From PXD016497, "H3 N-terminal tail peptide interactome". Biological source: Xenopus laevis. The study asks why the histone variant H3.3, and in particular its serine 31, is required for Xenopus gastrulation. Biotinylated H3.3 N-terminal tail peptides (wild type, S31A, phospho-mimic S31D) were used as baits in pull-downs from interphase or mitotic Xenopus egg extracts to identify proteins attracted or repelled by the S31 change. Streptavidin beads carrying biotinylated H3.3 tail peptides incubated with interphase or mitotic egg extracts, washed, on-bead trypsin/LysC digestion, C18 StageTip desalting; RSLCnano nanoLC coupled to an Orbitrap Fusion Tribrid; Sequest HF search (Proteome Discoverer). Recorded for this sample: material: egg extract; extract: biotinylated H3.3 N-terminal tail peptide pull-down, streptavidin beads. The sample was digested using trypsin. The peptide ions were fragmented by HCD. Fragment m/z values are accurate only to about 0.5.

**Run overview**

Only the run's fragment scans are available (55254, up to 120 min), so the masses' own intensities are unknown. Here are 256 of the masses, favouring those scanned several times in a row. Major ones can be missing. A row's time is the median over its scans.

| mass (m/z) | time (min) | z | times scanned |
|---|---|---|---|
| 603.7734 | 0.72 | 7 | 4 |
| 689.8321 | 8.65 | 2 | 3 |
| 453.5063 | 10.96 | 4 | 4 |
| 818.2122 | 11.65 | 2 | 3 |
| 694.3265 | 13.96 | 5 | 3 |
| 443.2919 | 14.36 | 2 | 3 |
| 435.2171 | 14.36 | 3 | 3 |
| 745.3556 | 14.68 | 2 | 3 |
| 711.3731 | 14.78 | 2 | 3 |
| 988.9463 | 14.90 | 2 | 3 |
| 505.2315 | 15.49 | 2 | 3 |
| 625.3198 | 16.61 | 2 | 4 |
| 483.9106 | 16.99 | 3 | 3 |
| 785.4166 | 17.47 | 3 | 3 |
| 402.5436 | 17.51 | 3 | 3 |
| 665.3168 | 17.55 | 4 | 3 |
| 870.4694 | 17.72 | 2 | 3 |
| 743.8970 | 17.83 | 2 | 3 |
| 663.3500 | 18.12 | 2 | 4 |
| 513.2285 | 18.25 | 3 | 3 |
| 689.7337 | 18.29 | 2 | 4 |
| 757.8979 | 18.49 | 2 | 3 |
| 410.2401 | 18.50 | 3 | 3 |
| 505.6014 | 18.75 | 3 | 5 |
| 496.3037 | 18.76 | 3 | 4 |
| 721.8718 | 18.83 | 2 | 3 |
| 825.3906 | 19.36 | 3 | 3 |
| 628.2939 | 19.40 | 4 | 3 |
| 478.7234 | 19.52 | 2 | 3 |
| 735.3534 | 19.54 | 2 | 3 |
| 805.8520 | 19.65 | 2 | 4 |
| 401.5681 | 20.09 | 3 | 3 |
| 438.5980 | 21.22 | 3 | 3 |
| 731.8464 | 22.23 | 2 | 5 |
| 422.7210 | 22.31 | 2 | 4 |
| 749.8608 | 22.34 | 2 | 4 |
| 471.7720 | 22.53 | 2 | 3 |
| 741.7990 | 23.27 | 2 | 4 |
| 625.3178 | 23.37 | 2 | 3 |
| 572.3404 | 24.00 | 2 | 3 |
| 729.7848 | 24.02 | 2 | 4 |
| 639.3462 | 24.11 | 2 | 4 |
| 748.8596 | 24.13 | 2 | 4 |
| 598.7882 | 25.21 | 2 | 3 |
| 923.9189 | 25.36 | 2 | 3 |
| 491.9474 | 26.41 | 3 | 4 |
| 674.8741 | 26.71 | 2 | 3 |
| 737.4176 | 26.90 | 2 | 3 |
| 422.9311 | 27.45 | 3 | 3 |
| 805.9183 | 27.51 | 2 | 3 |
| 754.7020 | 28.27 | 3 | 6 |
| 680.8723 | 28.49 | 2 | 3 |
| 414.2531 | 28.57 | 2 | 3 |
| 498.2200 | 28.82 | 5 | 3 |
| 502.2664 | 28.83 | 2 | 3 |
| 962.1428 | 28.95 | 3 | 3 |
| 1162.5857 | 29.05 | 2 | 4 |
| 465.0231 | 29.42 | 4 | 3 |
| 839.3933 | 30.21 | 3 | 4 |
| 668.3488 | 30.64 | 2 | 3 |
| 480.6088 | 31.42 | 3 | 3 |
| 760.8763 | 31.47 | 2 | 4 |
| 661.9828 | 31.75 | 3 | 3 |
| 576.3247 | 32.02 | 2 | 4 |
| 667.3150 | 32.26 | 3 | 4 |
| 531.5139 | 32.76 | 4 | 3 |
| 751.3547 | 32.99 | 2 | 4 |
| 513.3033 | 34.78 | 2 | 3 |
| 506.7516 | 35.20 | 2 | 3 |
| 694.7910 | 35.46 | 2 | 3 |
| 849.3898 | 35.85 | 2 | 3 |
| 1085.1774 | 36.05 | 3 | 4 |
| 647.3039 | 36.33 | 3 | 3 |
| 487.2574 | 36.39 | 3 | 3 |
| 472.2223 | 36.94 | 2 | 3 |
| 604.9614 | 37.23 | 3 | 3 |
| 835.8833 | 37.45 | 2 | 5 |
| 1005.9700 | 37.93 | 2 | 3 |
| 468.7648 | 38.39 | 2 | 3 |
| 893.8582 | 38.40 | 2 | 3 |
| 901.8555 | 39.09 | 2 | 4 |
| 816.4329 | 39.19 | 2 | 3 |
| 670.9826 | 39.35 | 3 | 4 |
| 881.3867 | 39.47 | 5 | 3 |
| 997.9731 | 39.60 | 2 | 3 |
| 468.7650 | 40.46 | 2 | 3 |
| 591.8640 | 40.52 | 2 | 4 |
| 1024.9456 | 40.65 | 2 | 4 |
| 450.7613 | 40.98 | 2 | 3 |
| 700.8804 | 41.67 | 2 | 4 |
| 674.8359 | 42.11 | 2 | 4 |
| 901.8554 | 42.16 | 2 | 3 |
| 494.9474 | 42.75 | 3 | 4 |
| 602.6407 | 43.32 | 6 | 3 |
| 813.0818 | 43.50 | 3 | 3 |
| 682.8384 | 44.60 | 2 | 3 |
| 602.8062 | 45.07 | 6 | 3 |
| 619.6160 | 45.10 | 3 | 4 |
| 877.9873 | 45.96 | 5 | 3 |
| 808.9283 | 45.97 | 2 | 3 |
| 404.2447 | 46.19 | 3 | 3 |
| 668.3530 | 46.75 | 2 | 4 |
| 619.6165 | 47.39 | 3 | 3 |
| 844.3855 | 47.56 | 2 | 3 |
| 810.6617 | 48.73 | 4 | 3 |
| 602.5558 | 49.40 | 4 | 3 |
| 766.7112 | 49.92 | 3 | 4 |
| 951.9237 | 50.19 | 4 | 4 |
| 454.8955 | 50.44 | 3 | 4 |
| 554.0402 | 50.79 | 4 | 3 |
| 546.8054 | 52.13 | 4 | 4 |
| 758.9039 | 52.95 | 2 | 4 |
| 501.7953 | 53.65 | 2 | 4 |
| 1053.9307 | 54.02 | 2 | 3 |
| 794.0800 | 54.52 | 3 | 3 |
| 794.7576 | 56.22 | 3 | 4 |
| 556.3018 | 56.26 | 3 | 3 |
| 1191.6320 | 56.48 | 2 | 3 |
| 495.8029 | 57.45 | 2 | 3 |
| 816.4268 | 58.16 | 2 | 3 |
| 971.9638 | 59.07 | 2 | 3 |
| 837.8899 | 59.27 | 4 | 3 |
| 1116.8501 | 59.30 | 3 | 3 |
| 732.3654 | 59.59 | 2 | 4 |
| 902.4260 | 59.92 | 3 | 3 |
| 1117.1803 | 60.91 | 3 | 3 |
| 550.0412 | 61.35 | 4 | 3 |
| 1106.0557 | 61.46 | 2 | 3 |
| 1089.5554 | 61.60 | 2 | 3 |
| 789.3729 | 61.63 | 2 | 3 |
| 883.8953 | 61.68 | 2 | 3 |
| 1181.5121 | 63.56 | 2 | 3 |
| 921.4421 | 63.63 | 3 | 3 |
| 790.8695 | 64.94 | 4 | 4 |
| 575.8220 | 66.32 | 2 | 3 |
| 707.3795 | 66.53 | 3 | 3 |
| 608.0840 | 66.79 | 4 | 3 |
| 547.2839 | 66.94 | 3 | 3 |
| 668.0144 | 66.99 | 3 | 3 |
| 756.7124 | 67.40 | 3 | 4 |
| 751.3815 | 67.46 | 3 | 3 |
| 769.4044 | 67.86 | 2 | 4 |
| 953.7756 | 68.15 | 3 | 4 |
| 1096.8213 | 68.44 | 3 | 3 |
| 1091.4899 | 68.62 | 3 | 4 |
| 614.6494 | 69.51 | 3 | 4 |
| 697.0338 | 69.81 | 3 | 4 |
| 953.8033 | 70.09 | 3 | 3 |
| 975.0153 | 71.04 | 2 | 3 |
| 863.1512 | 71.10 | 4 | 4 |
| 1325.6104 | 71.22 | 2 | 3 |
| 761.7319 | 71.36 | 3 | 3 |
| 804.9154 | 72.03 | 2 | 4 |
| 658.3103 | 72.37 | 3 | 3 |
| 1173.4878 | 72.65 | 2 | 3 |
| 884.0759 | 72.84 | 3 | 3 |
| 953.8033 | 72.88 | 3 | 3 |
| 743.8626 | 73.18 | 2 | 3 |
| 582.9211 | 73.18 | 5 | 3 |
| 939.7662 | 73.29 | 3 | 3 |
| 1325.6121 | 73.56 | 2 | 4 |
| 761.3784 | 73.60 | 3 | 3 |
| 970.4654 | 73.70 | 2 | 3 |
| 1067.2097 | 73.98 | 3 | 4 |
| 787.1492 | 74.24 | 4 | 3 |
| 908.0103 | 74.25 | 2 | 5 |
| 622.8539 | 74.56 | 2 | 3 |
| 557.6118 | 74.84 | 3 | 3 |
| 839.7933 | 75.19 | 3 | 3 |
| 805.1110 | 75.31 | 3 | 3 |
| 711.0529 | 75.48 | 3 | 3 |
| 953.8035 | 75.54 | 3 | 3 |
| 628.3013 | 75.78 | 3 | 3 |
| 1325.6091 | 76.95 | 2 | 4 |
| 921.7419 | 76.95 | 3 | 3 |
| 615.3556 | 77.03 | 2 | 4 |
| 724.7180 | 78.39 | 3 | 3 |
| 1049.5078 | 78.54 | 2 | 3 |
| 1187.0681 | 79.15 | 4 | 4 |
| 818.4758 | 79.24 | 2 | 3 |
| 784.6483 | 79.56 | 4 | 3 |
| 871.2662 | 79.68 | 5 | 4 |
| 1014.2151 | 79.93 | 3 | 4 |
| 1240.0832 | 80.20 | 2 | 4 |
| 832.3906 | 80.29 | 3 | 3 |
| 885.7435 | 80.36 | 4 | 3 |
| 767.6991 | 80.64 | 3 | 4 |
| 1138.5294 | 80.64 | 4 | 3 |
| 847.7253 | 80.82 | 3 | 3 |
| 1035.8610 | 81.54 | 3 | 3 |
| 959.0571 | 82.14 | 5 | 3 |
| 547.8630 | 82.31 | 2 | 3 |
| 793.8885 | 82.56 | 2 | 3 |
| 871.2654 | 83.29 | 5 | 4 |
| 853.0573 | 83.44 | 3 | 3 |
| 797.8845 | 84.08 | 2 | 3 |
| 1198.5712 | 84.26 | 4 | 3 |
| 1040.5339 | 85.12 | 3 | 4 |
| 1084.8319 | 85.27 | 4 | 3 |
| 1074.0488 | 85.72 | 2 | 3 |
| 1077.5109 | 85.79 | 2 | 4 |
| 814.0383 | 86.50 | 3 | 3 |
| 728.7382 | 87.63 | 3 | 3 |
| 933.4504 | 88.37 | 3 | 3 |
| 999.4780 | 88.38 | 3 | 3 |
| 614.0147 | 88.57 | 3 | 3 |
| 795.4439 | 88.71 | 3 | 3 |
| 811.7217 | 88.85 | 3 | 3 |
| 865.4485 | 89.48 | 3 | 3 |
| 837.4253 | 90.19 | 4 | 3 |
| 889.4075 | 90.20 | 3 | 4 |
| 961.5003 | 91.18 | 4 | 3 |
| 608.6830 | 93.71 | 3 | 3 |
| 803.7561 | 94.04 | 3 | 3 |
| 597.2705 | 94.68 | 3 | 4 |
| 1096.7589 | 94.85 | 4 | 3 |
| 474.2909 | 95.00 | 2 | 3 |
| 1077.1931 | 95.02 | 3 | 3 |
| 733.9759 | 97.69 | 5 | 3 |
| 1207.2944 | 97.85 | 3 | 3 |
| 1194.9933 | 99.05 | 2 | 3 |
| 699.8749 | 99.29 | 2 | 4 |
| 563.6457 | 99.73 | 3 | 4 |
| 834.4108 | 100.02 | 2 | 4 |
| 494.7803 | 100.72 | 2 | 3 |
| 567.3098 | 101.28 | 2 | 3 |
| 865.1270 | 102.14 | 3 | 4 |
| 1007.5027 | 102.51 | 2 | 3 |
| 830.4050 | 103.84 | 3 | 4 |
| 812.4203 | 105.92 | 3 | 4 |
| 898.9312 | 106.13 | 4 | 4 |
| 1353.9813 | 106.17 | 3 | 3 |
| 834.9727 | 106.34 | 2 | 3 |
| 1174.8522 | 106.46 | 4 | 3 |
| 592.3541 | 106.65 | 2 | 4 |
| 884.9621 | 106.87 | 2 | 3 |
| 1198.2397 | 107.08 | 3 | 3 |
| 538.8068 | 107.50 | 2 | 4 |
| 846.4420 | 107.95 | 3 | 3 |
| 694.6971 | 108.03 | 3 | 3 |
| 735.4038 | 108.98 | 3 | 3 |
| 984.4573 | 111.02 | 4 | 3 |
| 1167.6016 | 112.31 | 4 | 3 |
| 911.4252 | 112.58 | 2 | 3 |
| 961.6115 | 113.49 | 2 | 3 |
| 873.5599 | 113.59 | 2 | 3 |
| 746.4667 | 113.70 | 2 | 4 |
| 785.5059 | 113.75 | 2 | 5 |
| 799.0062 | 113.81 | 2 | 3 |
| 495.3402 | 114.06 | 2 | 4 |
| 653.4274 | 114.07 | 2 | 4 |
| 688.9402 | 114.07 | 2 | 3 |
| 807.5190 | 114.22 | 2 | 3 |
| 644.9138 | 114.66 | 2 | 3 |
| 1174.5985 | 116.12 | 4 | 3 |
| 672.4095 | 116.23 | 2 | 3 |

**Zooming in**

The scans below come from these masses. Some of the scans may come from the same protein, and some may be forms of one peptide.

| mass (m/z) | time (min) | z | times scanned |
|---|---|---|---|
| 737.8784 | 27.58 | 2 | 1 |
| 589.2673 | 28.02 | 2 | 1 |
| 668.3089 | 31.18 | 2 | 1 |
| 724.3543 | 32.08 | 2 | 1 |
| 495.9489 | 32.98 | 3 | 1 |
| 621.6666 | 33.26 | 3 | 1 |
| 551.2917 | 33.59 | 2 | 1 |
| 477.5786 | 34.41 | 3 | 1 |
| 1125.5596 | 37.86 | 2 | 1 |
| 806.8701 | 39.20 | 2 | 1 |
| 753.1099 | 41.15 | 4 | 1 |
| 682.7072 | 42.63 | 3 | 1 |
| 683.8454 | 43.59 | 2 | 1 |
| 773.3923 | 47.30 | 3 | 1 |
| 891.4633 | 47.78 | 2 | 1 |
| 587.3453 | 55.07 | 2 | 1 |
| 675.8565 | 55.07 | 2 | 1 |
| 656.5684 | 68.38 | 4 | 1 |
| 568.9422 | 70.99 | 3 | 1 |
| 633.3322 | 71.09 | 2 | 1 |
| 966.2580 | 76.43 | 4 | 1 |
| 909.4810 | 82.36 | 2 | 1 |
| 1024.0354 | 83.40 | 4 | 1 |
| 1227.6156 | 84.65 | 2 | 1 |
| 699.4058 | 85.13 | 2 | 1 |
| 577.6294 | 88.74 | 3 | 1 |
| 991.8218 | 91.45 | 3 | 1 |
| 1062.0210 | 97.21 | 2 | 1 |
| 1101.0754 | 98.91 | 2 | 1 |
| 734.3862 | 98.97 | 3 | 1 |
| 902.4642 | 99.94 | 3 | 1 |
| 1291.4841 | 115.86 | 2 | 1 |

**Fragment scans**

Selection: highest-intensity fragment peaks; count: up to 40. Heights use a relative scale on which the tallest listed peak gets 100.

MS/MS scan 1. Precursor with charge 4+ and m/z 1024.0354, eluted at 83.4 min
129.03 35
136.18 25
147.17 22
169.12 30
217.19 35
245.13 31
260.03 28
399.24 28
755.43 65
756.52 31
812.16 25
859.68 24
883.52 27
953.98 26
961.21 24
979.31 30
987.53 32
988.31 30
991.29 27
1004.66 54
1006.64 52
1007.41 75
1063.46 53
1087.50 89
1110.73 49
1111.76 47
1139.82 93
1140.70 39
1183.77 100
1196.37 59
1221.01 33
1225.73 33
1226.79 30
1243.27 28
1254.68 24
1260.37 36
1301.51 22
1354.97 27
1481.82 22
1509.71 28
Assignments:
y(1) +K 147.17
y(2) +I 260.03
y(7) 755.43
y(8) +K 883.52
y(18)++ 1004.66
y(24)++ 1354.97
y(28)++ 1509.71
y(31)+++ +AGI 1087.50
y(34)+++ +MSA 1183.77
y(36)+++ +TQ 1260.37
b(2) +LM 245.13
y(1)-H2O 129.03
b(4)-H2O 399.24
a(2) 217.19
y(22)-H2O+++ or y(22)-NH3+++ 812.16
y(7) isotope 756.52
Candidate peptides:
- LMATQMSAAGIGPGVEQSKDIPVDVVEEEN[Deamidated]IKPEGLVIK (toss-up)
- LMATQMSAAGIGPGVEQSKDIPVDVVEEENIKPEGLVIK with an M+1 precursor (long shot)
- LMATQMSAAGIGPGVEQ[Deamidated]SKDIPVDVVEEENIKPEGLVIK (long shot)
From: Symplekin (sympk, Q7ZYV9), if the peptide is right

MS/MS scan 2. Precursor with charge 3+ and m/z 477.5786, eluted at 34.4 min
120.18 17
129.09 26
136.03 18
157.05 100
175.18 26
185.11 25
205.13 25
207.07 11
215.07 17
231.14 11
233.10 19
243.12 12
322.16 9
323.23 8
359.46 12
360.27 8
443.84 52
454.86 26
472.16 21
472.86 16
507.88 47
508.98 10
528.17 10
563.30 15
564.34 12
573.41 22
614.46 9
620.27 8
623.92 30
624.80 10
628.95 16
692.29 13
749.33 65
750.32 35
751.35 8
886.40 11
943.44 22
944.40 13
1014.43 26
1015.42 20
Assignments:
y(1) +R 175.18
y(2) +F 322.16
y(4) +QL 563.30
y(5) +E 692.29
y(6) +G 749.33
y(7) +H 886.40
y(7)++ 443.84
y(8) +G 943.44
y(9) +A 1014.43
y(9)++ 507.88
y(10)++ +M 573.41
y(11)++ +T 623.92
b(2) +AL 185.11
b(12)++ 628.95
y(1)-H2O or a(2) 157.05
Imm-F 120.18
y(6) isotope 750.32
y(8) isotope 944.40
y(9) isotope 1015.42
Candidate peptides:
- ALTMAGHGEQLFR (near certain)
From: Baculoviral IAP repeat-containing protein 7-A (birc7-a, Q8JHV9)

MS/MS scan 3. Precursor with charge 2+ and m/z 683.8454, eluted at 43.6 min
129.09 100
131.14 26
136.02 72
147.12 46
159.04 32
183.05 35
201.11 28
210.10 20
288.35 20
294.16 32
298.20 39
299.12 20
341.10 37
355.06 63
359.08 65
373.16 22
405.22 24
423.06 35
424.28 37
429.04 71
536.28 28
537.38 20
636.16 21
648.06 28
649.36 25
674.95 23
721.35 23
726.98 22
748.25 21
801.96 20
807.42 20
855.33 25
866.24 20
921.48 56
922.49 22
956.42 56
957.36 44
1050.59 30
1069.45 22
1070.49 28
Assignments:
y(1) +K 147.12
y(2) +F 294.16
y(3) +E 423.06
y(4) +I 536.28
y(5) +L 649.36
y(7) +SA 807.42
y(8) +N 921.48
y(9) +E 1050.59
b(2) +GT 159.04
y(1)-H2O 129.09
y(3)-H2O 405.22
a(2) 131.14
precursor-H2O++ 674.95
y(8) isotope 922.49
Candidate peptides:
- GTSAENSALIEFK (near certain)
From: CAP-Gly domain-containing linker protein 1 isoform X1 (clip1.S, A0A8J1M4S7)

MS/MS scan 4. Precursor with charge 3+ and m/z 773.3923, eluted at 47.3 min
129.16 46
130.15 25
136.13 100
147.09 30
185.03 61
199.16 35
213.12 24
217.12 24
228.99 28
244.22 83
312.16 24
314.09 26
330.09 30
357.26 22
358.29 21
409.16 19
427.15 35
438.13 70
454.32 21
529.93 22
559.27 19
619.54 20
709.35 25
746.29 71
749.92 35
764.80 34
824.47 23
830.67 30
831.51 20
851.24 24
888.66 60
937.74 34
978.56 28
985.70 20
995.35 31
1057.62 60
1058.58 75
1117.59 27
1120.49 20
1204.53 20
Assignments:
y(1) +K 147.09
y(9) 1057.62
y(15)++ 830.67
y(17)++ +VD 937.74
y(18)++ +D 995.35
b(2) +[Acetyl]-AD 228.99
b(3) +T 330.09
y(1)-H2O 129.16
b(3)-H2O 312.16
b(4)-H2O 427.15
Candidate peptides:
- [Acetyl]-ADTDVDTTTAEVPVTKDLKEK (very likely)
From: LOC100127279 protein (ptmap12.L, A9JTJ1)

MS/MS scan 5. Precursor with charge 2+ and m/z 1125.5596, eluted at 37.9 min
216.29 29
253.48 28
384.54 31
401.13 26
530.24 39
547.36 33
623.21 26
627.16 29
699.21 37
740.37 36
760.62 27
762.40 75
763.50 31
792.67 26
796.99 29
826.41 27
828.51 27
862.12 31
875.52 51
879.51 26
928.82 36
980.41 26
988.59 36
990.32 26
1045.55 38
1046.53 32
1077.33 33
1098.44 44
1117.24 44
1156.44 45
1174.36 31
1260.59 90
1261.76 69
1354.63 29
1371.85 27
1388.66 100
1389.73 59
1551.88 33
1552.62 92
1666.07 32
Assignments:
y(5) 547.36
y(7) +SQ 762.40
y(8) +L 875.52
y(9) +L 988.59
y(10) +G 1045.55
y(12) +SQ 1260.59
y(13) +Q 1388.66
y(14) +Y 1551.88
b(4) 401.13
b(7) +GQL 699.21
b(9) +YQ 990.32
b(10) +S 1077.33
y(13)-NH3 1371.85
y(18)-H2O++ 980.41
b(2) or y(2)-H2O 216.29
y(7) isotope 763.50
y(12) isotope 1261.76
y(13) isotope 1389.73
Candidate peptides:
- SQGQGQLYQSQGLLSQQGQSK (near certain)
From: a variant or close relative of Eukaryotic translation initiation factor 4 gamma 2 (NAT1, Q5KTT8)

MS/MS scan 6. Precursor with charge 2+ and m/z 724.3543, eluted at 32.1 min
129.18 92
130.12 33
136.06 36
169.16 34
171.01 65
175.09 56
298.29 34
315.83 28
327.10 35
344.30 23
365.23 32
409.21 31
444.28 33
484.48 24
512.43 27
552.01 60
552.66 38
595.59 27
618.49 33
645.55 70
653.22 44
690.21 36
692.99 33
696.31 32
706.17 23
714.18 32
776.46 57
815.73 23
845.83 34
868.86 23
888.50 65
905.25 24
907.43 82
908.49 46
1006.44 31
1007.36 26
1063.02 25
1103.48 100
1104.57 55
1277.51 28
Assignments:
y(1) +R 175.09
y(4) +PAT 444.28
y(6) +SN 645.55
y(7) +M 776.46
y(8) +M 907.43
y(9) +V 1006.44
y(10) +P 1103.48
y(10)++ 552.66
y(11)++ +S 595.59
y(12) +S 1277.51
b(2) +VA 171.01
b(4)-H2O 327.10
y(8) isotope 908.49
y(10) isotope 1104.57
Candidate peptides:
- VASSPVMMSNPATR (near certain)
From: a variant or close relative of Host cell factor 1 (hcfc1.S, Q640G9)

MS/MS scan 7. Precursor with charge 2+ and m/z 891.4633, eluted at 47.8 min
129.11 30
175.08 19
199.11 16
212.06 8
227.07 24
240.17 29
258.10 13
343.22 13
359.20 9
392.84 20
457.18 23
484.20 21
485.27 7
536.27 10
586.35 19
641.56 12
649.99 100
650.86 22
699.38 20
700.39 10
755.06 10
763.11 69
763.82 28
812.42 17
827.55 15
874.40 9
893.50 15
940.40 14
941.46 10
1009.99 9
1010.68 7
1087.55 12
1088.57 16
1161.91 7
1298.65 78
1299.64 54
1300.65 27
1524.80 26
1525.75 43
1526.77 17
Assignments:
y(1) +R 175.08
y(3) +PA 343.22
y(4) +N 457.18
y(5) +E 586.35
y(6) +L 699.38
y(7) +L 812.42
y(8) +Q 940.40
y(9) +F 1087.55
y(11) +PN 1298.65
y(11)++ 649.99
y(13) +PE 1524.80
y(13)++ 763.11
y(14)++ +E 827.55
b(2) +KE 258.10
b(4) +PE 484.20
b(2)-H2O 240.17
b(4) isotope 485.27
y(6) isotope 700.39
y(8) isotope 941.46
y(11) isotope 1299.64
Candidate peptides:
- KEPEPNFQLLENPAR (near certain)
From: 26S proteasome non-ATPase regulatory subunit 1 (psmd1.L, Q4V874)

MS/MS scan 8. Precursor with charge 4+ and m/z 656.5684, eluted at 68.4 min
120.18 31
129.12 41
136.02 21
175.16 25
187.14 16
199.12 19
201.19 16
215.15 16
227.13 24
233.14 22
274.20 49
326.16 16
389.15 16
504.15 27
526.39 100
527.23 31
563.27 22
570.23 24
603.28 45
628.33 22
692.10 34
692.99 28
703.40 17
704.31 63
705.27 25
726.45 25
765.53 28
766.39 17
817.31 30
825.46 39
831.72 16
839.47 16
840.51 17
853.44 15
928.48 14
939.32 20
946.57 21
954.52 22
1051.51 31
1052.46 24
Assignments:
y(1) +R 175.16
y(2) +V 274.20
y(3) +D 389.15
y(4) +D 504.15
y(5) +V 603.28
y(6) +T 704.31
y(7) +I 817.31
y(8) +E 946.57
b(8) 939.32
b(10)++ +LS 570.23
b(12)++ +ED 692.10
b(14)++ +FF 839.47
y(8)-H2O 928.48
b(18)-H2O++ 1051.51
Imm-F 120.18
y(6) isotope 705.27
Candidate peptides:
- KTVHESQELSEDFFEITVDDVR (near certain)
From: UBX domain-containing protein (XELAEV_18046471mg, A0A974BTC9)

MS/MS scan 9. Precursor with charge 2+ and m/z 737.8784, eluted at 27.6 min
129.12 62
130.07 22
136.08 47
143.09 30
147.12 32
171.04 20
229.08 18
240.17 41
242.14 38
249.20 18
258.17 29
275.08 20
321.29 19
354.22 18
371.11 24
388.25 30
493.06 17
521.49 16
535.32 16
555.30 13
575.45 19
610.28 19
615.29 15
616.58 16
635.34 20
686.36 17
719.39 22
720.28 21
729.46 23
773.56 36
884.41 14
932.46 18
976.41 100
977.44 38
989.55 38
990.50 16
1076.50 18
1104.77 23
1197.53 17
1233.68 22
Assignments:
y(1) +K 147.12
y(2) +Q 275.08
y(3) +L 388.25
y(5) +NL 615.29
y(6) +A 686.36
y(7) +S 773.56
y(9) +SE 989.55
y(10) +S 1076.50
b(2) +GL 171.04
y(1)-H2O 129.12
y(2)-NH3 258.17
y(8)-H2O 884.41
b(6)-H2O 555.30
a(2) 143.09
a(4) or y(3)-NH3 371.11
y(9) isotope 990.50
Candidate peptides:
- GLNNSSESANLLQK (near certain)
From: CAP-Gly domain-containing linker protein 1 isoform X1 (clip1.S, A0A8J1M4S7)

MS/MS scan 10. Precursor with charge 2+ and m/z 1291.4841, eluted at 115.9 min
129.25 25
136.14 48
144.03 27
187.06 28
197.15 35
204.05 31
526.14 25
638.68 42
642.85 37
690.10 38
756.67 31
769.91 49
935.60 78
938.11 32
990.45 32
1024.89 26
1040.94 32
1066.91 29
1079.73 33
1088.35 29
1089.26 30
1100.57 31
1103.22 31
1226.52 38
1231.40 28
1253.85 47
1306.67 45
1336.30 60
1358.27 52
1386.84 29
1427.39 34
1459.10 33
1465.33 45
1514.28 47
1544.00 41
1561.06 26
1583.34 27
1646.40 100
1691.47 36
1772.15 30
Assignments: none made
Candidate peptides: not identified

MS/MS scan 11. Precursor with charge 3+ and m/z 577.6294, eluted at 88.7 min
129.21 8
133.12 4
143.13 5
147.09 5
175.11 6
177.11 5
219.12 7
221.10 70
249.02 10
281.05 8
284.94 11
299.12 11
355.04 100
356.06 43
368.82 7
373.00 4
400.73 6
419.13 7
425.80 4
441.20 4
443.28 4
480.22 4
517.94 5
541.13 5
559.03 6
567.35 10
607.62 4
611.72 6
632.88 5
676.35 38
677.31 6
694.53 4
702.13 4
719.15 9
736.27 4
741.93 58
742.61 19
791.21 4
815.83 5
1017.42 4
Assignments:
y(1) +R 175.11
y(5) 736.27
y(5)++ 368.82
y(8)++ +ANL 517.94
y(9)++ +V 567.35
y(10)++ +M 632.88
y(11)++ +S 676.35
y(12)++ +M 741.93
b(2) +TF 249.02
y(3)-NH3 443.28
a(2) 221.10
Candidate peptides:
- TFMSMVANLLYERR (near certain)
From: Proteasome subunit beta (psmb3.S, Q5PQ24)

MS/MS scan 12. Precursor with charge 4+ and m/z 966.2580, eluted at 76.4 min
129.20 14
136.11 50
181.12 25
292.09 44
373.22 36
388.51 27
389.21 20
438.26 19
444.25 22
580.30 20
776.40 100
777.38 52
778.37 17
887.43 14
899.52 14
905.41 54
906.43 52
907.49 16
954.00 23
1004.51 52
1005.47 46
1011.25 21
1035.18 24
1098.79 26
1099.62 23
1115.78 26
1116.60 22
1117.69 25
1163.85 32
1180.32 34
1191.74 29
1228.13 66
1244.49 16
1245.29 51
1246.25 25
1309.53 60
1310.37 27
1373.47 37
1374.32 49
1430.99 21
Assignments:
y(4) 438.26
y(6) +AA 580.30
y(8) +PV 776.40
y(9) +E 905.41
y(10) +V 1004.51
y(11) +L 1117.69
b(2) +YQ 292.09
b(3) +P 389.21
b(16)++ 899.52
b(20)++ 1115.78
b(21)++ +E 1180.32
b(22)++ +E 1244.49
b(23)++ +E 1309.53
b(24)++ +Q 1373.47
y(9)-H2O 887.43
Imm-Y 136.11
y(8) isotope 777.38
Candidate peptides:
- YQPFKPLSNGGIIILRDTSEEEEQLVEPVAAHGPK (very likely)
From: 26S proteasome non-ATPase regulatory subunit 1 (psmd1.L, Q4V874)

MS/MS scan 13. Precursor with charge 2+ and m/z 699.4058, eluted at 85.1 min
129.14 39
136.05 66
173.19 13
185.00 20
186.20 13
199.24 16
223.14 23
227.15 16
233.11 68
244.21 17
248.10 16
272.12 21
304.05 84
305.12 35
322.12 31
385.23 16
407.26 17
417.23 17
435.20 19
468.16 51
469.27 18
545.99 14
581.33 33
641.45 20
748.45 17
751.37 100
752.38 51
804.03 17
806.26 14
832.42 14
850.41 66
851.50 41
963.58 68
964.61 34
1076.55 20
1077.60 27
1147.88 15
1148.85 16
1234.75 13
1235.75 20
Assignments:
y(2) +TK 248.10
y(4) +YG 468.16
y(5) +I 581.33
y(7) +GI 751.37
y(8) +V 850.41
y(9) +L 963.58
y(10) +L 1076.55
y(12) +SA 1234.75
b(3) +YSA 322.12
b(4) +L 435.20
y(1)-H2O 129.14
y(8)-H2O 832.42
b(2)-H2O 233.11
b(3)-H2O 304.05
b(4)-H2O 417.23
a(2) 223.14
a(4) 407.26
y(4) isotope 469.27
y(7) isotope 752.38
y(8) isotope 851.50
y(9) isotope 964.61
Candidate peptides:
- YSALLVGIIYGTK (near certain)
From: ATP synthase F(0) complex subunit e, mitochondrial (XELAEV_18009743mg, A0A974DU63)

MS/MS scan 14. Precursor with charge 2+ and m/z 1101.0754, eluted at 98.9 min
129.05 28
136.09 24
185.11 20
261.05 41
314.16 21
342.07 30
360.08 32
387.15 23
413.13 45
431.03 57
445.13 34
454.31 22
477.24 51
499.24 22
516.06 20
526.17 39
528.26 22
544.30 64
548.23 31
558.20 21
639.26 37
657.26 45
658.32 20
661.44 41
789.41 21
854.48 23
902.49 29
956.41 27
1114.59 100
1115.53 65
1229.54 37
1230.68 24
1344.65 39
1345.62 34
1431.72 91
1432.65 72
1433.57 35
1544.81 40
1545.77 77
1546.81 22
Assignments:
y(4) 477.24
y(5) +A 548.23
y(6) +L 661.44
y(7) +Q 789.41
y(8) +L 902.49
y(10) +PD 1114.59
y(10)++ 558.20
y(11) +D 1229.54
y(12) +D 1344.65
y(13) +S 1431.72
y(14) +L 1544.81
b(2) +EM 261.05
b(3) +V 360.08
b(4) +A 431.03
b(5) +L 544.30
b(6) +L 657.26
y(1)-H2O 129.05
b(3)-H2O 342.07
b(4)-H2O 413.13
b(5)-H2O 526.17
b(6)-H2O 639.26
b(6) isotope 658.32
y(10) isotope 1115.53
y(11) isotope 1230.68
y(12) isotope 1345.62
y(13) isotope 1432.65
Candidate peptides:
- EMVALLLSDDPDLQLATTQK (near certain)
From: Importin subunit alpha (kpna6.L, Q70PC5)

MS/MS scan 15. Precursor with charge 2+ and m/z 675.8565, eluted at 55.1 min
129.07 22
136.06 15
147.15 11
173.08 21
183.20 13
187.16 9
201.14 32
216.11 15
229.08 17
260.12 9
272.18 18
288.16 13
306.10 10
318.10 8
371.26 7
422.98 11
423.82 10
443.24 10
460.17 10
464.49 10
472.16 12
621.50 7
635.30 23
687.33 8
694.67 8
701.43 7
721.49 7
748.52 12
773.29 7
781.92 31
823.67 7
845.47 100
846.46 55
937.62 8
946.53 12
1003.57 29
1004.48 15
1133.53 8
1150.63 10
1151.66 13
Assignments:
y(2) +PR 272.18
y(3) +V 371.26
y(4) +T 472.16
y(5) +Y 635.30
y(6) +I 748.52
y(7) +P 845.47
y(8) +T 946.53
y(9) +G 1003.57
y(10) +F 1150.63
b(2) +AE 201.14
y(10)-NH3 1133.53
b(2)-H2O 183.20
a(2) 173.08
Imm-Y 136.06
y(7) isotope 846.46
y(9) isotope 1004.48
Candidate peptides:
- AEFGTPIYTVPR (near certain)
From: Trans-1,2-dihydrobenzene-1,2-diol dehydrogenase (dhdh, Q6DKE0)

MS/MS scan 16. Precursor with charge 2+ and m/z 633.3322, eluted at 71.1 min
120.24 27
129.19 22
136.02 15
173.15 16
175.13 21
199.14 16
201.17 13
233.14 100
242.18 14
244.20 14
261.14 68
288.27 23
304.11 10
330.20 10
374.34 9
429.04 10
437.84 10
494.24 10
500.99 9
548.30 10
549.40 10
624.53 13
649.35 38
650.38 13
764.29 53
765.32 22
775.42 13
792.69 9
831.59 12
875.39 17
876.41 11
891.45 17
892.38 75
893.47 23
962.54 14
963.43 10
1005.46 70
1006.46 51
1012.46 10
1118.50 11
Assignments:
y(1) +R 175.13
y(2) +L 288.27
y(4) +ME 548.30
y(5) +T 649.35
y(6) +D 764.29
y(7) +Q 892.38
y(8) +L 1005.46
y(9) +L 1118.50
b(2) +FL 261.14
b(3) +L 374.34
y(7)-NH3 875.39
y(7)-H2O++ 437.84
y(8)-H2O++ 494.24
a(2) 233.14
precursor-H2O++ 624.53
y(5) isotope 650.38
y(6) isotope 765.32
y(7)-NH3 isotope 876.41
y(7) isotope 893.47
y(8) isotope 1006.46
Candidate peptides:
- FLLQDTMELR (near certain)
From: Eukaryotic translation initiation factor 4 gamma 2 (NAT1, Q5KTT8)

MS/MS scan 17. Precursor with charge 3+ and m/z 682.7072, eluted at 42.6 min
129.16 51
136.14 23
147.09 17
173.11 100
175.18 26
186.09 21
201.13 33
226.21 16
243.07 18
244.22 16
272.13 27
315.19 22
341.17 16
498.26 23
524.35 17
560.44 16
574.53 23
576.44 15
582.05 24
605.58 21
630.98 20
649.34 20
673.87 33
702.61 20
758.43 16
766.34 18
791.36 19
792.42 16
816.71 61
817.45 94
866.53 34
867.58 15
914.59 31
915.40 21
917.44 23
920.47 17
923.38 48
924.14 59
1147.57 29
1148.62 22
Assignments:
y(1) +R 175.18
y(7) 917.44
y(9) +TE 1147.57
y(9)++ 574.53
y(10)++ +I 630.98
y(13)++ +SAL 766.34
y(14)++ +T 816.71
y(15)++ +V 866.53
y(16)++ +N 923.38
b(2) +SL 201.13
b(3) +N 315.19
b(16)+++ 582.05
y(16)-H2O++ 914.59
b(5)-NH3 498.26
a(2) 173.11
a(8) 758.43
y(9) isotope 1148.62
Candidate peptides:
- SLNVTSALITEKDKELER (very likely)
From: CAP-Gly domain-containing linker protein 1 isoform X1 (clip1.S, A0A8J1M4S7)

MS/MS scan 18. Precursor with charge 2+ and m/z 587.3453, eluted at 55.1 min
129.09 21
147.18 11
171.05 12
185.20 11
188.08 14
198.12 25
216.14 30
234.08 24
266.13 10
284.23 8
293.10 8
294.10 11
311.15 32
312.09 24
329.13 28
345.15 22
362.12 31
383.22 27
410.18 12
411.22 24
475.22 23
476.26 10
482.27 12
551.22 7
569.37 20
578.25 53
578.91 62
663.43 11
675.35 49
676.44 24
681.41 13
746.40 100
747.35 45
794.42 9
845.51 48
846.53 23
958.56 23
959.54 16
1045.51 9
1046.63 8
Assignments:
y(1) +K 147.18
y(2) +S 234.08
y(3) +Q 362.12
y(4) +I 475.22
y(6) +SL 675.35
y(7) +A 746.40
y(8) +V 845.51
y(9) +L 958.56
y(10) +S 1045.51
b(2) +QS 216.14
b(3) +L 329.13
y(1)-H2O 129.09
y(3)-NH3 345.15
b(2)-H2O 198.12
b(3)-H2O 311.15
b(4)-H2O 410.18
b(4)-NH3 411.22
b(5)-NH3 482.27
b(7)-H2O 681.41
b(8)-H2O 794.42
a(2) 188.08
precursor-H2O++ 578.25
y(4) isotope 476.26
y(6) isotope 676.44
y(7) isotope 747.35
y(8) isotope 846.53
y(9) isotope 959.54
y(10) isotope 1046.63
Candidate peptides:
- QSLVASLIQSK (near certain)
From: Baculoviral IAP repeat-containing protein 7-A (birc7-a, Q8JHV9)

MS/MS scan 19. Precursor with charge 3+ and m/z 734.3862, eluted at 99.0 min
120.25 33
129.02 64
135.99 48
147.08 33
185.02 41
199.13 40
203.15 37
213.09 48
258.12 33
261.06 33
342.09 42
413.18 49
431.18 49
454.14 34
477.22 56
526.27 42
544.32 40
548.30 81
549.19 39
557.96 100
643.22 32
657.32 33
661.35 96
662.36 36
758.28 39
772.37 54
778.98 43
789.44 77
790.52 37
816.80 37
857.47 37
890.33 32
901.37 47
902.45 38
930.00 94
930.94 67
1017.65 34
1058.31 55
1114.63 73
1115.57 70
The same neutral mass as scan 14, at another charge and at about the same time. Recurring here: that scan's b(4), b(6), y(4), y(5), y(6), y(7), y(10) and y(10)++.
Assignments:
y(1) +K 147.08
y(4) +TTQ 477.22
y(5) +A 548.30
y(6) +L 661.35
y(7) +Q 789.44
y(9) +DL 1017.65
y(10) +P 1114.63
y(10)++ 557.96
b(2) +EM 261.06
b(4) +VA 431.18
b(6) +LL 657.32
b(8) +LS 857.47
b(4)-H2O 413.18
b(5)-H2O 526.27
b(5) or b(10)++ 544.32
y(5) isotope 549.19
y(6) isotope 662.36
y(7) isotope 790.52
Candidate peptides:
- EMVALLLSDDPDLQLATTQK (near certain)
From: Importin subunit alpha (kpna6.L, Q70PC5)

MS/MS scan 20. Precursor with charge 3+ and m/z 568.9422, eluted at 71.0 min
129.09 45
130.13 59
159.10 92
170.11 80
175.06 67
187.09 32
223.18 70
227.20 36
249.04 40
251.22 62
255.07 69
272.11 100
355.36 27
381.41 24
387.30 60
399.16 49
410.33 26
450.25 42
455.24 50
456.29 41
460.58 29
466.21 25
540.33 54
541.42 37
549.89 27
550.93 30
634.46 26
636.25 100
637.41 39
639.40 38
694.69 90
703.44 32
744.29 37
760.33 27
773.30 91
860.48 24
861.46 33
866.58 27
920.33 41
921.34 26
Assignments:
y(1) +R 175.06
y(3) +FQ 450.25
y(5) +AD 636.25
y(6) +H 773.30
y(6)++ 387.30
y(7) +F 920.33
y(7)++ 460.58
y(10)++ +DEL 639.40
y(11)++ +Q 703.44
y(12)++ +L 760.33
a(2) 272.11
Imm-W 159.10
y(5) isotope 637.41
y(7) isotope 921.34
Candidate peptides:
- WLQDELFHADFQR (near certain)
From: Cytoskeleton-associated protein 5-A (ckap5-a, Q9PT63)

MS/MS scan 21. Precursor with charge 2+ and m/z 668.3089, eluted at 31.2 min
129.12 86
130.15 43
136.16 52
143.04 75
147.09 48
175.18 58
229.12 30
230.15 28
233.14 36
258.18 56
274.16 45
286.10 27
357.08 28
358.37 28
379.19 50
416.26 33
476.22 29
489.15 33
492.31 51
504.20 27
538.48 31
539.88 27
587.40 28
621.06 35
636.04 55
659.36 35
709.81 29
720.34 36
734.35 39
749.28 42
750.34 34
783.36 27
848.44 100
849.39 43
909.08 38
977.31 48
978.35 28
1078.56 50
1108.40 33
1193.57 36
Assignments:
y(1) +K 147.09
y(3) +CE 379.19
y(4) +I 492.31
y(6) +QE 749.28
y(7) +V 848.44
y(8) +E 977.31
y(9) +T 1078.56
y(9)++ 539.88
y(10) +D 1193.57
b(2) +AA 143.04
b(3) +D 258.18
b(6) +TEV 587.40
y(1)-H2O 129.12
precursor-H2O++ 659.36
y(7) isotope 849.39
y(8) isotope 978.35
Candidate peptides:
- AADTEVQEICEK (near certain)
From: Cystatin domain-containing protein (XELAEV_18011255mg, A0A974DLJ1)

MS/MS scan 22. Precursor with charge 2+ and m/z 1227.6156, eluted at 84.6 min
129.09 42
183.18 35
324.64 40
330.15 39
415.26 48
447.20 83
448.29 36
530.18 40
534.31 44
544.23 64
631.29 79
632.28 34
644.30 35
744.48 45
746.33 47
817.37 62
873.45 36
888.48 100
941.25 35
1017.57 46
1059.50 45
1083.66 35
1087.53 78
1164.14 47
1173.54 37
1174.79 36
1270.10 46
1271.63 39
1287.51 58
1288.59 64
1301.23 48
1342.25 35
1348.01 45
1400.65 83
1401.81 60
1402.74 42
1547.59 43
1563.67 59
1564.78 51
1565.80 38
Assignments:
y(4) 447.20
y(6) +AI 631.29
y(7) +D 746.33
y(8) +A 817.37
y(9) +A 888.48
y(11) +GN 1059.50
y(11)++ 530.18
y(12) +N 1173.54
y(13) +N 1287.51
y(13)++ 644.30
y(14) +L 1400.65
y(15) +Y 1563.67
b(4) 415.26
y(1)-H2O 129.09
b(5)-H2O 544.23
b(8)-H2O 873.45
y(6) isotope 632.28
y(14) isotope 1401.81
y(15) isotope 1564.78
Candidate peptides:
- LTEAFVTEYLNNGNAADAINSVK (near certain)
From: Eukaryotic translation initiation factor 4 gamma 2 (NAT1, Q5KTT8)

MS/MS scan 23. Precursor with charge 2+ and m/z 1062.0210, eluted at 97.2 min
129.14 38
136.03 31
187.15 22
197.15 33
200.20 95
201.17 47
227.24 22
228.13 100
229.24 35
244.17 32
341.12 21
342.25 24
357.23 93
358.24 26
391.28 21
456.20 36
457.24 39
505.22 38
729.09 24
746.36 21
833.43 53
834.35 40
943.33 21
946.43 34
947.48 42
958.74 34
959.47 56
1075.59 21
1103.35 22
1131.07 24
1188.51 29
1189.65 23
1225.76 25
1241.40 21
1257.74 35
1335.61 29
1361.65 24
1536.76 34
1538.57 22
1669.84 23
Assignments:
y(3) +DEK 391.28
y(4) +N 505.22
y(6) +QI 746.36
y(7) +S 833.43
y(8) +L 946.43
y(10) +EL 1188.51
y(11) +F 1335.61
y(13) +NS 1536.76
b(2) +NI 228.13
b(3) +E 357.23
b(4) +V 456.20
y(1)-H2O 129.14
a(2) 200.20
b(3) isotope 358.24
y(10) isotope 1189.65
Candidate peptides:
- NIEVMNSFELLSQINDEK (near certain)
From: COP9 signalosome complex subunit 6 (cops6, Q6NUC2)

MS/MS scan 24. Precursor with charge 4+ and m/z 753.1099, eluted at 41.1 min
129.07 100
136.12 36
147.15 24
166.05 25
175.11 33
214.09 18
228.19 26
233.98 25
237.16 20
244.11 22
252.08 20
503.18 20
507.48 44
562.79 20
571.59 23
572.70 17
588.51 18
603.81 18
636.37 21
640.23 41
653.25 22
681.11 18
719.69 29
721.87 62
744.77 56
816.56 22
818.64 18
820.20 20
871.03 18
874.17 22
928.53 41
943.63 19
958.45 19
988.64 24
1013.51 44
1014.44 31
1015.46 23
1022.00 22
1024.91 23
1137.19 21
Assignments:
y(1) +R 175.11
y(4) +AQE 503.18
y(4)++ 252.08
y(5) +H 640.23
y(8) +PYL 1013.51
y(8)++ 507.48
y(14)+++ 588.51
y(17)++ +DGL 1024.91
y(19)++ +PK 1137.19
y(22)+++ +SLH 871.03
b(2) +VQ 228.19
b(13)++ 681.11
b(9)-H2O 943.63
Imm-Y 136.12
y(8) isotope 1014.44
Candidate peptides:
- VQNGSLHPKDGLNDDEFEPYLHAQER with an M+1 precursor (very likely)
From: YTH domain-containing family protein (ythdf2.S, Q6NTK2)

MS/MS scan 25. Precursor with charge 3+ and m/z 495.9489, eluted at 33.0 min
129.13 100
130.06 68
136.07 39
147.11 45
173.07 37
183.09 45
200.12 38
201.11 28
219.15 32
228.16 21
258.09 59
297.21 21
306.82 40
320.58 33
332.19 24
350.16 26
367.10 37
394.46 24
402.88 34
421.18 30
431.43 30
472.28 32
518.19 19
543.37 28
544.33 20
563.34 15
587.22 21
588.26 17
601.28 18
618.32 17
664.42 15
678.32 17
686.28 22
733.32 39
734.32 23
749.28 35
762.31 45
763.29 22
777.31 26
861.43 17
Assignments:
y(1) +K 147.11
y(5) 618.32
y(6) +D 733.32
y(6)++ 367.10
b(5) 543.37
b(6)++ +P 320.58
b(10)++ 563.34
y(1)-H2O 129.13
y(5)-NH3 601.28
a(2) 219.15
b(4) or y(8)++ 472.28
y(6) isotope 734.32
Candidate peptides:
- FVKPAPIDQELTK (near certain)
From: Serine--tRNA ligase, cytoplasmic (sars1.S, A0A1L8H748)

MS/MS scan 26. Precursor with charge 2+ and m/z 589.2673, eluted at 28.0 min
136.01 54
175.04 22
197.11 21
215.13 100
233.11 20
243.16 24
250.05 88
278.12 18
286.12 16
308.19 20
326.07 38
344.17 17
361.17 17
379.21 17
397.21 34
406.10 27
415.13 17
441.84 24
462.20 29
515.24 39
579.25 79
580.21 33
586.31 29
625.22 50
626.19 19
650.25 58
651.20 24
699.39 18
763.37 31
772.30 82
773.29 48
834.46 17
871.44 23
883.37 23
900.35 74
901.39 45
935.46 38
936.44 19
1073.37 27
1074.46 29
Assignments:
y(1) +R 175.04
y(3) +GE 361.17
y(4) +T 462.20
y(5) +Y 625.22
y(6) +F 772.30
y(7) +Q 900.35
b(2) +NY 278.12
b(3) +Q 406.10
y(2)-H2O 286.12
y(3)-NH3 344.17
y(7)-NH3 883.37
y(7)-H2O++ 441.84
a(2) 250.05
Imm-Y 136.01
y(5) isotope 626.19
y(6) isotope 773.29
y(7) isotope 901.39
Candidate peptides:
- NYQFYTGER (near certain)
From: Translationally-controlled tumor protein homolog (tpt1, Q7ZYF2)

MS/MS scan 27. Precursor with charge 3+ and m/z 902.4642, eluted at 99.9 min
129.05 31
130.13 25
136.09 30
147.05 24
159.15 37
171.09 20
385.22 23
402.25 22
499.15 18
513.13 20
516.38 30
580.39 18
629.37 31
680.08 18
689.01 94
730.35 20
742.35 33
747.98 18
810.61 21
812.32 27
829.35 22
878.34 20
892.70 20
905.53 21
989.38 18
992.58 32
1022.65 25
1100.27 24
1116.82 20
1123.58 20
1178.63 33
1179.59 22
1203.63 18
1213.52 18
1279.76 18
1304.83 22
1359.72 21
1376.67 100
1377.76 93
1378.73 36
Assignments:
y(1) +K 147.05
y(4) +QLQ 516.38
y(5) +L 629.37
y(6) +L 742.35
y(7) +Y 905.53
y(8) +S 992.58
y(10) +AD 1178.63
y(11) +T 1279.76
y(12) +P 1376.67
y(12)++ 689.01
b(7) 730.35
b(8) +V 829.35
b(11)++ +SWG 580.39
y(1)-H2O 129.05
y(12)-NH3 1359.72
y(12)-H2O++ 680.08
b(8)-NH3 812.32
b(12)-NH3 1213.52
Imm-Y 136.09
Imm-W 159.15
y(10) isotope 1179.59
y(12) isotope 1377.76
Candidate peptides:
- ANTNSLEVSWGAVPTADSYLLQLQK (very likely)
From: Host cell factor 1 (hcfc1.S, Q640G9)

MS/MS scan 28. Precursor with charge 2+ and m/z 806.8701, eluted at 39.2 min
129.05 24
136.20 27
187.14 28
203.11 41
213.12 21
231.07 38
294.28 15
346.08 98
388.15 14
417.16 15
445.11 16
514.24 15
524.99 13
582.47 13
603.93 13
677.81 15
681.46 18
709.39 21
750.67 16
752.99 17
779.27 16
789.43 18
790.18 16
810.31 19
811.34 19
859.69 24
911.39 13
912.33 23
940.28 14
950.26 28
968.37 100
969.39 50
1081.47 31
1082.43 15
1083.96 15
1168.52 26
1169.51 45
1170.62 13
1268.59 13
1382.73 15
Assignments:
y(2) +FK 294.28
y(7) 810.31
y(8) +T 911.39
y(9) +G 968.37
y(10) +L 1081.47
y(11) +S 1168.52
y(13) +DV 1382.73
b(2) +TE 231.07
b(3) +D 346.08
b(4) +V 445.11
y(1)-H2O 129.05
b(2)-H2O 213.12
b(5)-H2O 514.24
a(2) 203.11
a(4) 417.16
y(9) isotope 969.39
y(10) isotope 1082.43
Candidate peptides:
- TEDVSLGTGENTDFK (near certain)
From: RNA helicase (ddx20.L, A0A1L8HF67)

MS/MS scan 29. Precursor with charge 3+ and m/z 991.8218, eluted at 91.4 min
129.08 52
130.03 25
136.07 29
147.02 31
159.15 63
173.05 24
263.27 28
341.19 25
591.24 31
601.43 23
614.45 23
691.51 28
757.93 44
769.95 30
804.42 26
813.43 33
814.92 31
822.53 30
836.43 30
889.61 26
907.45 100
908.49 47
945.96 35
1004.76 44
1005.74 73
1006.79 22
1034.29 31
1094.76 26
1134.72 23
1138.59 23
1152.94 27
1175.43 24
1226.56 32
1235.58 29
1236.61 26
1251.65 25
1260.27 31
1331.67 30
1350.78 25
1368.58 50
Assignments:
y(1) +K 147.02
y(5) 591.24
y(8) +SGT 836.43
y(9) +A 907.45
y(11) +NI 1134.72
y(12) +T 1235.58
b(10) 1226.56
b(12) +AA 1368.58
b(14)++ +WA 813.43
b(18)++ 1034.29
y(1)-H2O 129.08
b(14)-H2O++ or b(7)-H2O 804.42
Imm-Y 136.07
Imm-W 159.15
y(9) isotope 908.49
y(12) isotope 1236.61
Candidate peptides:
- KSDNYTLQFEAAWALTNIASGTSQQTK (very likely)
From: Importin subunit alpha (kpna6.L, Q70PC5)

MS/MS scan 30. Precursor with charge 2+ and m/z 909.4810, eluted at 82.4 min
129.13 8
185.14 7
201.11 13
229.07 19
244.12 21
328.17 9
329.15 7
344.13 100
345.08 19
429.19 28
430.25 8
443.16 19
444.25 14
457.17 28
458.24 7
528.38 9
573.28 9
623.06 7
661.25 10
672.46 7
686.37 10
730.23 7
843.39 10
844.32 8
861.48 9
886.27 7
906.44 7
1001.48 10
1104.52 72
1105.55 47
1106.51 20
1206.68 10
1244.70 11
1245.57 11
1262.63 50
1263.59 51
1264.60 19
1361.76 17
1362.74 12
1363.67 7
Assignments:
y(2) +PK 244.12
y(4) +SL 444.25
y(5) +E 573.28
y(6) +I 686.37
y(8) +GY 906.44
y(10) +PT 1104.52
y(12) +GT 1262.63
y(13) +V 1361.76
b(2) +LD 229.07
b(3) +D 344.13
b(4) +L 457.17
y(1)-H2O 129.13
y(12)-H2O 1244.70
y(13)-H2O++ 672.46
a(2) 201.11
a(4) 429.19
a(5) 528.38
b(4) isotope 458.24
y(10) isotope 1105.55
y(13) isotope 1362.74
Candidate peptides:
- LDDLVGTPTGYIESLPK (near certain)
From: Nucleosome assembly protein 1-like 1-A (nap1l1-a, Q4U0Y4) (or a close relative)

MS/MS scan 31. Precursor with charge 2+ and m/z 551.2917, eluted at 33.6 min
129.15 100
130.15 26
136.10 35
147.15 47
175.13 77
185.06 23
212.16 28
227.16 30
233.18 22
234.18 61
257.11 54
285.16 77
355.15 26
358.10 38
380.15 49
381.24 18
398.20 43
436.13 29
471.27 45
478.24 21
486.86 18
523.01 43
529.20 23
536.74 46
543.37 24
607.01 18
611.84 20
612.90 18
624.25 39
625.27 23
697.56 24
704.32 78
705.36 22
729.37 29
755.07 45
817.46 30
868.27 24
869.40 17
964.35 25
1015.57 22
Assignments:
y(1) +K 147.15
y(2) +S 234.18
y(4) +MI 478.24
y(6) +PE 704.32
y(7) +I 817.46
y(8) +F 964.35
b(2) +HF 285.16
b(3) +I 398.20
b(5) +PE 624.25
b(7) +MI 868.27
y(1)-H2O 129.15
b(3)-H2O 380.15
a(2) 257.11
y(6) isotope 705.36
b(7) isotope 869.40
Candidate peptides:
- HFIPEMISK (near certain)
From: Eukaryotic translation initiation factor 4 gamma 2 (NAT1, Q5KTT8)

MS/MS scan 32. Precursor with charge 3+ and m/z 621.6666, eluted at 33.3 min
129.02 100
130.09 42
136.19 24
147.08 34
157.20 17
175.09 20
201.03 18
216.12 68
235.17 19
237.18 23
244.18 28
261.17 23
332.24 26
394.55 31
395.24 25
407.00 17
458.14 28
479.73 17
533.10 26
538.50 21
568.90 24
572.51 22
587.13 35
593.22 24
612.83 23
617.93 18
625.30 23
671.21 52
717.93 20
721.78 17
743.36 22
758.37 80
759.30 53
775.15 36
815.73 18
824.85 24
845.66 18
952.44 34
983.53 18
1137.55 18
Assignments:
y(1) +R 175.09
y(8) 758.37
y(10) +GH 952.44
y(11)++ +L 533.10
y(12)++ +A 568.90
y(13)++ +I 625.30
y(16)++ +GGA 717.93
y(17)++ +N 775.15
y(18)++ +V 824.85
b(2) +TN 216.12
a(5) 458.14
Candidate peptides:
- TNVNGGAIALGHPLAASGSR (very likely)
From: Acaa2-prov protein (acaa2.L, Q7ZTL1)

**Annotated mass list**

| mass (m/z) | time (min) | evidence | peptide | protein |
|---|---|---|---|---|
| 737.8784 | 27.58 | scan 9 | GLNNSSESANLLQK | clip1.S |
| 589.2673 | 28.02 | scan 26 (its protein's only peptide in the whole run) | NYQFYTGER | tpt1 (rests on one peptide) |
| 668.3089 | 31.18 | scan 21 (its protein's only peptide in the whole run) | AADTEVQEICEK | Cystatin domain-containing protein (A0A974DLJ1) (rests on one peptide) |
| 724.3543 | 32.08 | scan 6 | VASSPVMMSNPATR | a variant or close relative of hcfc1.S |
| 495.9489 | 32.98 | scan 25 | FVKPAPIDQELTK | sars1.S |
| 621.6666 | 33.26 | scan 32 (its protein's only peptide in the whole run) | TNVNGGAIALGHPLAASGSR | acaa2.L (rests on one peptide) |
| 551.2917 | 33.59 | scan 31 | HFIPEMISK | NAT1 |
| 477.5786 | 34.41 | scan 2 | ALTMAGHGEQLFR | birc7-a |
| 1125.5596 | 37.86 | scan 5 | SQGQGQLYQSQGLLSQQGQSK | a variant or close relative of NAT1 |
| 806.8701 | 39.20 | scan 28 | TEDVSLGTGENTDFK | ddx20.L |
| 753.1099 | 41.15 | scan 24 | VQNGSLHPKDGLNDDEFEPYLHAQER with an M+1 precursor | ythdf2.S |
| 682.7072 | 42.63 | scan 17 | SLNVTSALITEKDKELER | clip1.S |
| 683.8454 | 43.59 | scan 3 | GTSAENSALIEFK | clip1.S |
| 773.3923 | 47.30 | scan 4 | [Acetyl]-ADTDVDTTTAEVPVTKDLKEK | ptmap12.L |
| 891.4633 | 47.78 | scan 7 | KEPEPNFQLLENPAR | psmd1.L |
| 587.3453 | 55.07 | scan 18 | QSLVASLIQSK | birc7-a |
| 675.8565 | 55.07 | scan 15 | AEFGTPIYTVPR | dhdh |
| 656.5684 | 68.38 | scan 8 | KTVHESQELSEDFFEITVDDVR | UBX domain-containing protein (A0A974BTC9) |
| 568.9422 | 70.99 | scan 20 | WLQDELFHADFQR | ckap5-a |
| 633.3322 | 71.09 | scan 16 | FLLQDTMELR | NAT1 |
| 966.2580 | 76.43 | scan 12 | YQPFKPLSNGGIIILRDTSEEEEQLVEPVAAHGPK | psmd1.L |
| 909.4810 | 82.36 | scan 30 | LDDLVGTPTGYIESLPK | nap1l1-a (or a close relative) |
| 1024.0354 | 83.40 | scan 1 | LMATQMSAAGIGPGVEQSKDIPVDVVEEEN[Deamidated]IKPEGLVIK (only a guess) | sympk, if the peptide is right |
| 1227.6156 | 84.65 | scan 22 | LTEAFVTEYLNNGNAADAINSVK | NAT1 |
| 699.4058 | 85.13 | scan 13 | YSALLVGIIYGTK | ATP synthase F(0) complex subunit e, mitochondrial (A0A974DU63) |
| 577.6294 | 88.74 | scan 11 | TFMSMVANLLYERR | psmb3.S |
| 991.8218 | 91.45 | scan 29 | KSDNYTLQFEAAWALTNIASGTSQQTK | kpna6.L |
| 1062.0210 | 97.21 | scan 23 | NIEVMNSFELLSQINDEK | cops6 |
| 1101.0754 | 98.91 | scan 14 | EMVALLLSDDPDLQLATTQK | kpna6.L |
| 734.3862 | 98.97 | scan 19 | EMVALLLSDDPDLQLATTQK | kpna6.L |
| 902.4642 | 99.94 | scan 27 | ANTNSLEVSWGAVPTADSYLLQLQK | hcfc1.S |
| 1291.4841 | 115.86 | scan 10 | unknown | - |

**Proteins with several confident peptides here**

- Scans 2 and 18: 2 peptides of Baculoviral IAP repeat-containing protein 7-A (birc7-a, Q8JHV9). These scans cover residues 16-28 and 276-286 of its 401 residues.
- Scans 3, 9 and 17: 3 peptides of CAP-Gly domain-containing linker protein 1 isoform X1 (clip1.S, A0A8J1M4S7). These scans cover residues 646-658, 857-870 and 2152-2169 of its 2363 residues.
- Scans 5, 16, 22 and 31: 4 peptides of Eukaryotic translation initiation factor 4 gamma 2 (NAT1, Q5KTT8) or of its close relatives.
- Scans 6 and 27: 2 peptides of Host cell factor 1 (hcfc1.S, Q640G9) or of its close relatives.
- Scans 7 and 12: 2 peptides of 26S proteasome non-ATPase regulatory subunit 1 (psmd1.L, Q4V874). These scans cover residues 867-881 and 898-932 of its 951 residues.
- Scans 14, 19 and 29: 2 peptides of Importin subunit alpha (kpna6.L, Q70PC5). These scans cover residues 85-104 and 136-162 of its 537 residues.